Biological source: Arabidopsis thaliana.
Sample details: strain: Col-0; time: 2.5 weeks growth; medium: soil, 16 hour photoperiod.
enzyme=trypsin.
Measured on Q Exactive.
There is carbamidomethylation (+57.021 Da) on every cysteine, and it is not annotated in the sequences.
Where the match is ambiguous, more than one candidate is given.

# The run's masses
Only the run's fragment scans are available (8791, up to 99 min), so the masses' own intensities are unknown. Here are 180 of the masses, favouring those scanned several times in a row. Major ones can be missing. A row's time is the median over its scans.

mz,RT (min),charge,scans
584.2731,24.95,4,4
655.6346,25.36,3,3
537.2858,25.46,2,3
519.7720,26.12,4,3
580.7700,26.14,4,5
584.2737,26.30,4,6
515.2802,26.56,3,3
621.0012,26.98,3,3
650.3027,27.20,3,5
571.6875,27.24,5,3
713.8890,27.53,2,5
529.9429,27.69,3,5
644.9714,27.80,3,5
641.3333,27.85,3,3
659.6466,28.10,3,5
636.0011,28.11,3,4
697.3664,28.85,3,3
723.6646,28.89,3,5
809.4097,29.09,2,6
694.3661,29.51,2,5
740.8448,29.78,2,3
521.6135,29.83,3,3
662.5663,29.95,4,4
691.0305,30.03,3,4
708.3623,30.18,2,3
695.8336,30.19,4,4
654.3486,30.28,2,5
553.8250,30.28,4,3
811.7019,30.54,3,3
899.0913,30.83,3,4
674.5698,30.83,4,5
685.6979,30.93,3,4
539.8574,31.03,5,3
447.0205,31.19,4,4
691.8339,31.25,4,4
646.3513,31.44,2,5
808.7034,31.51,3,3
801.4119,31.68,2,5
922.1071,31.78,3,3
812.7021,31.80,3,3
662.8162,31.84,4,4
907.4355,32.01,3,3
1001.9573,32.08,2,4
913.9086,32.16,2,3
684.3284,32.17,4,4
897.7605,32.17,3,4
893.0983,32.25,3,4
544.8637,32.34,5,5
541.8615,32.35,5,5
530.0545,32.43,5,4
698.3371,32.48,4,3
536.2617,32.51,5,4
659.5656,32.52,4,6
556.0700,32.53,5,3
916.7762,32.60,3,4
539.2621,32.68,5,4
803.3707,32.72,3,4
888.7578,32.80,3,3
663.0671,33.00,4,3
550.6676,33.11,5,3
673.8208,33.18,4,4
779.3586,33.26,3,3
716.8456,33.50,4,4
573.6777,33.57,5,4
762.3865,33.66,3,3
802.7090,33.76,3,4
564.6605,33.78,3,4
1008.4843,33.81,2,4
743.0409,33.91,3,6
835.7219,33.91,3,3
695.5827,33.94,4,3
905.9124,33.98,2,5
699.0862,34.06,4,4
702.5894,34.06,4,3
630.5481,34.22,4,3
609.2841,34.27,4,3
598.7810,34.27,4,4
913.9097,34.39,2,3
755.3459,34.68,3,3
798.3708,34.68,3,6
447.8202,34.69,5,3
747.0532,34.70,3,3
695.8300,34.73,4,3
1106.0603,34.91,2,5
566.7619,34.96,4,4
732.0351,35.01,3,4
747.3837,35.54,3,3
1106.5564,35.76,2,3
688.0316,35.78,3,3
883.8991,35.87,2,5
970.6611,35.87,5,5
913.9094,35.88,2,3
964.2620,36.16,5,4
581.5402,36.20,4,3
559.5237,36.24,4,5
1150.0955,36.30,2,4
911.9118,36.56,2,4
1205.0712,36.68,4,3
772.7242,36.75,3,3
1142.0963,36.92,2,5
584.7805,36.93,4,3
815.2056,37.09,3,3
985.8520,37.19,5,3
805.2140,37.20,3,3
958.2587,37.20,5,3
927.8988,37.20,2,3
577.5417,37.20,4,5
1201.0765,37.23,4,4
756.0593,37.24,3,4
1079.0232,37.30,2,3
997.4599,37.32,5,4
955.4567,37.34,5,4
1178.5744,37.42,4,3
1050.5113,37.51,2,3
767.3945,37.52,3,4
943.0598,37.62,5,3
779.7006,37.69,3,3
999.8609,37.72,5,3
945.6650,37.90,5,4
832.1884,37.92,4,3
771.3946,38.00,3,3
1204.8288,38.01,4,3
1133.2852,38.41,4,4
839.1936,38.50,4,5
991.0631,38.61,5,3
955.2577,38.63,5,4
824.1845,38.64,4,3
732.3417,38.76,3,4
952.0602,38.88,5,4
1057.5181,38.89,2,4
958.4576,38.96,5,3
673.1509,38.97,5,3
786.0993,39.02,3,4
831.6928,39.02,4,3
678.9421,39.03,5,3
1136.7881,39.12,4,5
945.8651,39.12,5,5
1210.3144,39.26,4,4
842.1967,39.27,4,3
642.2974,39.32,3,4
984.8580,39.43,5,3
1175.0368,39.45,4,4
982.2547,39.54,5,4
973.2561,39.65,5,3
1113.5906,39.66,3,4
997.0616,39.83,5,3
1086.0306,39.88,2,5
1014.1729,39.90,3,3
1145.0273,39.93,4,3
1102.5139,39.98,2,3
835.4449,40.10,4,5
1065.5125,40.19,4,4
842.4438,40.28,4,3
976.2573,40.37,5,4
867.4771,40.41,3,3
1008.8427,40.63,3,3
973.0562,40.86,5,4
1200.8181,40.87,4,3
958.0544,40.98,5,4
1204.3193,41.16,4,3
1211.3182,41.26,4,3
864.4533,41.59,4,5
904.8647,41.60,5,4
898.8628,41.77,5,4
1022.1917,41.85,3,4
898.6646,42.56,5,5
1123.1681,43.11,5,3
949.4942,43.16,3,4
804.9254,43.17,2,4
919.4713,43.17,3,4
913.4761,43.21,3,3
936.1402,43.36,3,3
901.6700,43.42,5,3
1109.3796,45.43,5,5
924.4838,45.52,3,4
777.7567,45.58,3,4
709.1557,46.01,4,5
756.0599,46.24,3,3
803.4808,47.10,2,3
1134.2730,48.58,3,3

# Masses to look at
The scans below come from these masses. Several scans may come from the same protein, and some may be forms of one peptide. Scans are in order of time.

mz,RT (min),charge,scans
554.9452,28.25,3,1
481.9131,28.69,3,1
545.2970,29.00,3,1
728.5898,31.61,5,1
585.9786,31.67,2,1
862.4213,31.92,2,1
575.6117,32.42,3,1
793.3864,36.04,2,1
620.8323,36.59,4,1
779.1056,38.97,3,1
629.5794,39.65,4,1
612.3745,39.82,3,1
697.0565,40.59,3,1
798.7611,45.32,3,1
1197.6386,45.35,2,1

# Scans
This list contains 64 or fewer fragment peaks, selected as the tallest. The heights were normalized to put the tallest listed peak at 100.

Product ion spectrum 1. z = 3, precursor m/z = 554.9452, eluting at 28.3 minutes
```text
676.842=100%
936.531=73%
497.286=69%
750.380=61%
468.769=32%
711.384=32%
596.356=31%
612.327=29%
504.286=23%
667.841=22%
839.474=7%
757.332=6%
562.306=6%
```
Rank 1: YFETDAPKDVPGAPR
Assignment confidence: 99%
Source protein: Coproporphyrinogen-III oxidase 1, chloroplastic (CPX1, Q9LR75) (or a close relative)
Fragment ions:
* 468.769 = y9++
* 497.286 = y5
* 504.286 = y10++
* 596.356 = y6
* 612.327 = y12++
* 667.841 = y13-H2O++
* 676.842 = y13++
* 711.384 = y7
* 750.380 = y14++
* 839.474 = y8
* 936.531 = y9

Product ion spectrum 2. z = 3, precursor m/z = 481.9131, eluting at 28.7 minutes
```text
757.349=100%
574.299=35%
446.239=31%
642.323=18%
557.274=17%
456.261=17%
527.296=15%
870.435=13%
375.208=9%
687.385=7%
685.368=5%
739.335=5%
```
Rank 1: RADLADDLQAEAR
Assignment confidence: 99%
Source protein: Protein ACTIVITY OF BC1 COMPLEX KINASE 3, chloroplastic (ABC1K3, Q9MA15)
Fragment ions:
* 446.239 = y4
* 456.261 = b4
* 527.296 = b5
* 557.274 = y5-NH3
* 574.299 = y5
* 642.323 = b6
* 687.385 = y6
* 739.335 = b7-H2O
* 757.349 = b7
* 870.435 = b8

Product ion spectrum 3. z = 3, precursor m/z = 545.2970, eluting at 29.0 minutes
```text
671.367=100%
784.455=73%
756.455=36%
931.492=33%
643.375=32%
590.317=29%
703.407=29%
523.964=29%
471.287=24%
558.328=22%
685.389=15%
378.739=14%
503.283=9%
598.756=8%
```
Rank 1: VRNGPFIM[Oxidation]LSATKPS
Assignment confidence: 90%
Source protein: Uncharacterized methyltransferase At1g78140, chloroplastic (At1g78140, Q8LBV4)
Fragment ions:
* 503.283 = y5
* 523.964 = parent-CH4SO+++
* 590.317 = y6
* 643.375 = a6
* 671.367 = b6
* 685.389 = y7-H2O
* 703.407 = y7
* 756.455 = a7
* 784.455 = b7
* 931.492 = b8

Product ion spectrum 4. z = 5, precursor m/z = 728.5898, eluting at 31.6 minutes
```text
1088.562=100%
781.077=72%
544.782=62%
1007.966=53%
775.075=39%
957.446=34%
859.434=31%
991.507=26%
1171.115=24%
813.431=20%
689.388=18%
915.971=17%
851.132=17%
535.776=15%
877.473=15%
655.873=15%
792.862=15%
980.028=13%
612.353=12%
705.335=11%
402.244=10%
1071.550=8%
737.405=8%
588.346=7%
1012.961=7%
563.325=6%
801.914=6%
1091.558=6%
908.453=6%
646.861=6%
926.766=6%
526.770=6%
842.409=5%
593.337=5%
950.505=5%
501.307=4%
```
Rank 1: NVKPRPLSPYASYEDLKPPTSPIPNSTTSVSPAK
Assignment confidence: 90%
Source protein: Protein TIC 62, chloroplastic (TIC62, Q8H0U5)
Fragment ions:
* 402.244 = y4
* 501.307 = y5
* 535.776 = y11-H2O++
* 544.782 = y11++
* 588.346 = y6
* 593.337 = int. PPTSPI
* 612.353 = b11++
* 646.861 = b12-H2O++
* 655.873 = b12++
* 689.388 = y7
* 737.405 = b13++
* 781.077 = b21+++
* 801.914 = b14++
* 813.431 = b22+++
* 851.132 = b23+++
* 859.434 = b15++
* 877.473 = y9
* 915.971 = b16++
* 950.505 = b26+++
* 980.028 = b17++
* 991.507 = y10
* 1071.550 = y11-NH3
* 1088.562 = y11
* 1171.115 = b21++

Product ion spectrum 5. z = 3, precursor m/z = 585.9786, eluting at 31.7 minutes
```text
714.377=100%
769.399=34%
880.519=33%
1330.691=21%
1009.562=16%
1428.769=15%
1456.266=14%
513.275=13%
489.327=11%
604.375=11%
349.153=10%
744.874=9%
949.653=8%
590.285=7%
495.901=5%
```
Rank 1: LSQPGTYEYLDKITK
Assignment confidence: 90%
Source protein: Glutamate-1-semialdehyde 2,1-aminomutase 2, chloroplastic (GSA2, Q42522)
Fragment ions:
* 604.375 = y5
* 714.377 = y12++
* 769.399 = y13-H2O++
* 880.519 = y7
* 1009.562 = y8
* 1330.691 = y11

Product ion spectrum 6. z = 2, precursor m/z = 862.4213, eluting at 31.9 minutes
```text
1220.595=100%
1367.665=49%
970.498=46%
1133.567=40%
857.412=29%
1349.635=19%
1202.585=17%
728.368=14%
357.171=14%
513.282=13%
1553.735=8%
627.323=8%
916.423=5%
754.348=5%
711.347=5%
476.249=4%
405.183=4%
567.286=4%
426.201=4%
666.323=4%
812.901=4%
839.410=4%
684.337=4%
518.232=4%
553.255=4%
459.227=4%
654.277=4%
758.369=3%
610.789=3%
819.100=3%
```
Rank 1: VADAFSYLETNHATGK
Assignment confidence: 99%
Source protein: NADPH-dependent alkenal/one oxidoreductase, chloroplastic (AOR, Q9ZUC1)
Fragment ions:
* 357.171 = b4
* 513.282 = y5
* 567.286 = y10++
* 610.789 = y11++
* 627.323 = y6
* 684.337 = y12++
* 711.347 = y7-NH3
* 728.368 = y7
* 754.348 = b7
* 839.410 = y8-H2O
* 857.412 = y8
* 970.498 = y9
* 1133.567 = y10
* 1202.585 = y11-H2O
* 1220.595 = y11
* 1349.635 = y12-H2O
* 1367.665 = y12
* 1553.735 = y14

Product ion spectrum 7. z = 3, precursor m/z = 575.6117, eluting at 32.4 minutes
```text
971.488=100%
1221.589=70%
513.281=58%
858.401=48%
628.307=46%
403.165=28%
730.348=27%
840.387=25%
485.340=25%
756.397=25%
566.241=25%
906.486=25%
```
Against scan 6, this peptide measures about 0.99 Da heavier. Recurring here: that scan's y5. Moved by the same mass: scan 6's y6 to 628.307, y8 to 858.401, y9 to 971.488, y11 to 1221.589.
Rank 1: VADAFSYLETN[Deamidated]HATGK
Assignment confidence: 90%
Source protein: NADPH-dependent alkenal/one oxidoreductase, chloroplastic (AOR, Q9ZUC1)
Fragment ions:
* 513.281 = y5
* 628.307 = y6
* 840.387 = y8-H2O
* 858.401 = y8
* 971.488 = y9
* 1221.589 = y11

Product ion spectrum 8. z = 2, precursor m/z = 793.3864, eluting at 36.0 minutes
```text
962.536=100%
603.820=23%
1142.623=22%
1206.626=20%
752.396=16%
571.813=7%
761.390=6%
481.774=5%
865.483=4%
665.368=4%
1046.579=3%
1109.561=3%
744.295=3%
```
Rank 1: YSEPM[Oxidation]PLSTELFR
Assignment confidence: 99%
Source protein: Uncharacterized methyltransferase At1g78140, chloroplastic (At1g78140, Q8LBV4)
Fragment ions:
* 481.774 = y8++
* 603.820 = y10++
* 665.368 = y5
* 752.396 = y6
* 761.390 = parent-CH4SO++
* 865.483 = y7
* 962.536 = y8
* 1109.561 = y9
* 1142.623 = y10-CH4SO
* 1206.626 = y10

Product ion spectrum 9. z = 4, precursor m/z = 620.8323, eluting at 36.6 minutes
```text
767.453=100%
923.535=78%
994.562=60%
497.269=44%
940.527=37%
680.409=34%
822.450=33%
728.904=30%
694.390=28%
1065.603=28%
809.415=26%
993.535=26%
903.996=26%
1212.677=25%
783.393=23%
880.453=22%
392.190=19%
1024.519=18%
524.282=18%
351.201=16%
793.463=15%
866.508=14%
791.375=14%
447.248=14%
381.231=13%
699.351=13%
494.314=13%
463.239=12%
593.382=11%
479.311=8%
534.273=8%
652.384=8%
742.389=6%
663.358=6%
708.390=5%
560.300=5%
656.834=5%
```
Rank 1: GSASDQKPGPVPFFAAGVSSVLHPK
Assignment confidence: 99%
Source protein: Coproporphyrinogen-III oxidase 1, chloroplastic (CPX1, Q9LR75)
Fragment ions:
* 351.201 = int. PGPV
* 381.231 = y3
* 463.239 = int. PFFA
* 494.314 = y4
* 534.273 = int. PFFAA
* 593.382 = y5
* 680.409 = y6
* 699.351 = b14-H2O++
* 728.904 = y14++
* 767.453 = y7
* 866.508 = y8
* 903.996 = y18++
* 923.535 = y9
* 994.562 = y10
* 1024.519 = b11
* 1065.603 = y11
* 1212.677 = y12

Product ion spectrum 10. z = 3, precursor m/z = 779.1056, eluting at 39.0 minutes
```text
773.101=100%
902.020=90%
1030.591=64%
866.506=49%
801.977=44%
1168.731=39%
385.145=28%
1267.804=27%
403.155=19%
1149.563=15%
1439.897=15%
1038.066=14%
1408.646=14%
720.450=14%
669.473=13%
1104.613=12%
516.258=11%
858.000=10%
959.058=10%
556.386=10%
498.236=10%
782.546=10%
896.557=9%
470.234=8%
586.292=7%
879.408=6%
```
Rank 1: QFGSLAEYTAVEEKLLALKPK
Assignment confidence: 99%
Source protein: NADPH-dependent alkenal/one oxidoreductase, chloroplastic (AOR, Q9ZUC1)
Fragment ions:
* 403.155 = b4-NH3
* 556.386 = y5
* 586.292 = b6-H2O
* 669.473 = y6
* 720.450 = y13++
* 773.101 = parent-H2O+++
* 782.546 = y7
* 801.977 = y14++
* 858.000 = y15-NH3++
* 866.506 = y15++
* 902.020 = y16++
* 1030.591 = y19++
* 1038.066 = b19-NH3++
* 1149.563 = b11-H2O
* 1168.731 = y10
* 1267.804 = y11
* 1408.646 = b13-NH3
* 1439.897 = y13

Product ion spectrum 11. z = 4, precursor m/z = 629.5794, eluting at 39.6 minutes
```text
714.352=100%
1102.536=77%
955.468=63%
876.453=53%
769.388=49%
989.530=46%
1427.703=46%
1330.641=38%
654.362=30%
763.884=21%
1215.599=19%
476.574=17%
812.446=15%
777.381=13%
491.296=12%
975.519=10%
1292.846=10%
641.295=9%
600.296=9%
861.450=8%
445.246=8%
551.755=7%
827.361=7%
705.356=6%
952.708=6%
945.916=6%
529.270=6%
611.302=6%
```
Rank 1: LYADKADVLVPDIFWDYTSRK
Assignment confidence: 99%
Source protein: Protein ACTIVITY OF BC1 COMPLEX KINASE 3, chloroplastic (ABC1K3, Q9MA15)
Fragment ions:
* 476.574 = y11+++
* 491.296 = y4
* 654.362 = y5
* 705.356 = y11-H2O++
* 714.352 = y11++
* 763.884 = y12++
* 769.388 = y6
* 777.381 = b7
* 861.450 = y14-NH3++
* 876.453 = b8
* 955.468 = y7
* 989.530 = b9
* 1102.536 = y8
* 1215.599 = y9
* 1330.641 = y10
* 1427.703 = y11

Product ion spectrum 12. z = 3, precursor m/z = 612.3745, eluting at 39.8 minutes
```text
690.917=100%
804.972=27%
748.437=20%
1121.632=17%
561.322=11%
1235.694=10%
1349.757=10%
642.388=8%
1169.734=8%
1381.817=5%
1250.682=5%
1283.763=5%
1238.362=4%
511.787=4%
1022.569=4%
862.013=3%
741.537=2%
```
Rank 1: LLLDPNGEELRLLVIK
Assignment confidence: 90%
Source protein: Protein ACTIVITY OF BC1 COMPLEX KINASE 3, chloroplastic (ABC1K3, Q9MA15)
Fragment ions:
* 642.388 = y11++
* 690.917 = y12++
* 741.537 = y6
* 748.437 = y13++
* 804.972 = y14++
* 1169.734 = y10
* 1250.682 = b11
* 1283.763 = y11

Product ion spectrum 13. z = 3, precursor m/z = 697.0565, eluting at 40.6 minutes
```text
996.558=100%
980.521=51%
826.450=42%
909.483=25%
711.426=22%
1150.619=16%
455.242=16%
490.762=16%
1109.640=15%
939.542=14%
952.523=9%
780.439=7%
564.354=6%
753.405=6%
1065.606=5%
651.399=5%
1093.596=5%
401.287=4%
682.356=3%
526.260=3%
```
Rank 1: VQRPGIEEAIGLDFYLIR
Assignment confidence: 99%
Source protein: Protein ACTIVITY OF BC1 COMPLEX KINASE 3, chloroplastic (ABC1K3, Q9MA15)
Fragment ions:
* 401.287 = y3
* 455.242 = b8++
* 490.762 = b9++
* 564.354 = y4
* 651.399 = b6
* 711.426 = y5
* 780.439 = b7
* 826.450 = y6
* 909.483 = b8
* 939.542 = y7
* 952.523 = a9
* 980.521 = b9
* 996.558 = y8
* 1065.606 = a10
* 1093.596 = b10
* 1109.640 = y9
* 1150.619 = b11

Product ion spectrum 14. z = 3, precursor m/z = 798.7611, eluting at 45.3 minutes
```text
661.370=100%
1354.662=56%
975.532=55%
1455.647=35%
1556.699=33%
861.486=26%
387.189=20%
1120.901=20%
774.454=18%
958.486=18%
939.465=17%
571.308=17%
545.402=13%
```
Rank 1: VSEAIALGTVVDTYNSLPEFLR
Assignment confidence: 90%
Source protein: Protein ACTIVITY OF BC1 COMPLEX KINASE 3, chloroplastic (ABC1K3, Q9MA15)
Fragment ions:
* 387.189 = b4
* 571.308 = b6
* 661.370 = y5
* 774.454 = y6
* 861.486 = y7
* 975.532 = y8
* 1354.662 = y11

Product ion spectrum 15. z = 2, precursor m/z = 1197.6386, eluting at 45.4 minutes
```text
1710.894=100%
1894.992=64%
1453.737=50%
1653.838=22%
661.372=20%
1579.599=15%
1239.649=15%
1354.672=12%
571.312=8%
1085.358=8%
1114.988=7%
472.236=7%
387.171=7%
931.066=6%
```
The same neutral mass as scan 14, at another charge and at about the same time. Recurring here: scan 14's b6, y5 and y11.
Rank 1: VSEAIALGTVVDTYNSLPEFLR
Assignment confidence: 90%
Source protein: Protein ACTIVITY OF BC1 COMPLEX KINASE 3, chloroplastic (ABC1K3, Q9MA15)
Fragment ions:
* 571.312 = b6
* 661.372 = y5
* 1239.649 = y10
* 1354.672 = y11
* 1453.737 = y12
* 1653.838 = y14
* 1710.894 = y15
* 1894.992 = y17

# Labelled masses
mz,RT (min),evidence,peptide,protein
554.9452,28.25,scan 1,YFETDAPKDVPGAPR,CPX1 (or a close relative)
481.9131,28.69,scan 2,RADLADDLQAEAR,ABC1K3
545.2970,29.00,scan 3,VRNGPFIM[Oxidation]LSATKPS,At1g78140
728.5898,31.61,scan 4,NVKPRPLSPYASYEDLKPPTSPIPNSTTSVSPAK,TIC62
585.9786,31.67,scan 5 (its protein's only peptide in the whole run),LSQPGTYEYLDKITK,GSA2 (rests on one peptide)
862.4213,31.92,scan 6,VADAFSYLETNHATGK,AOR
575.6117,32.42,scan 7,VADAFSYLETN[Deamidated]HATGK,AOR
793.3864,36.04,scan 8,YSEPM[Oxidation]PLSTELFR,At1g78140
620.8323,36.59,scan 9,GSASDQKPGPVPFFAAGVSSVLHPK,CPX1
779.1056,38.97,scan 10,QFGSLAEYTAVEEKLLALKPK,AOR
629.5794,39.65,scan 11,LYADKADVLVPDIFWDYTSRK,ABC1K3
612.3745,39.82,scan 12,LLLDPNGEELRLLVIK,ABC1K3
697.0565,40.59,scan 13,VQRPGIEEAIGLDFYLIR,ABC1K3
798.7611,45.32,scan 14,VSEAIALGTVVDTYNSLPEFLR,ABC1K3
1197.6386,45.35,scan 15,VSEAIALGTVVDTYNSLPEFLR,ABC1K3

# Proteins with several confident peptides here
- Scans 1 and 9: 2 peptides of Coproporphyrinogen-III oxidase 1, chloroplastic (CPX1, Q9LR75). These scans cover residues 156-180 and 193-207 of its 386 residues. 1 of the peptides could also come from a close relative.
- Scans 2, 11, 12, 13, 14 and 15: 5 peptides of Protein ACTIVITY OF BC1 COMPLEX KINASE 3, chloroplastic (ABC1K3, Q9MA15). These scans cover residues 73-85, 246-263, 310-330, 576-591 and 596-617 of its 711 residues.
- Scans 3 and 8: 2 peptides of Uncharacterized methyltransferase At1g78140, chloroplastic (At1g78140, Q8LBV4). These scans cover residues 131-143 and 341-355 of its 355 residues.
- Scans 6, 7 and 10: 2 peptides of NADPH-dependent alkenal/one oxidoreductase, chloroplastic (AOR, Q9ZUC1). These scans cover residues 178-198 and 364-379 of its 386 residues.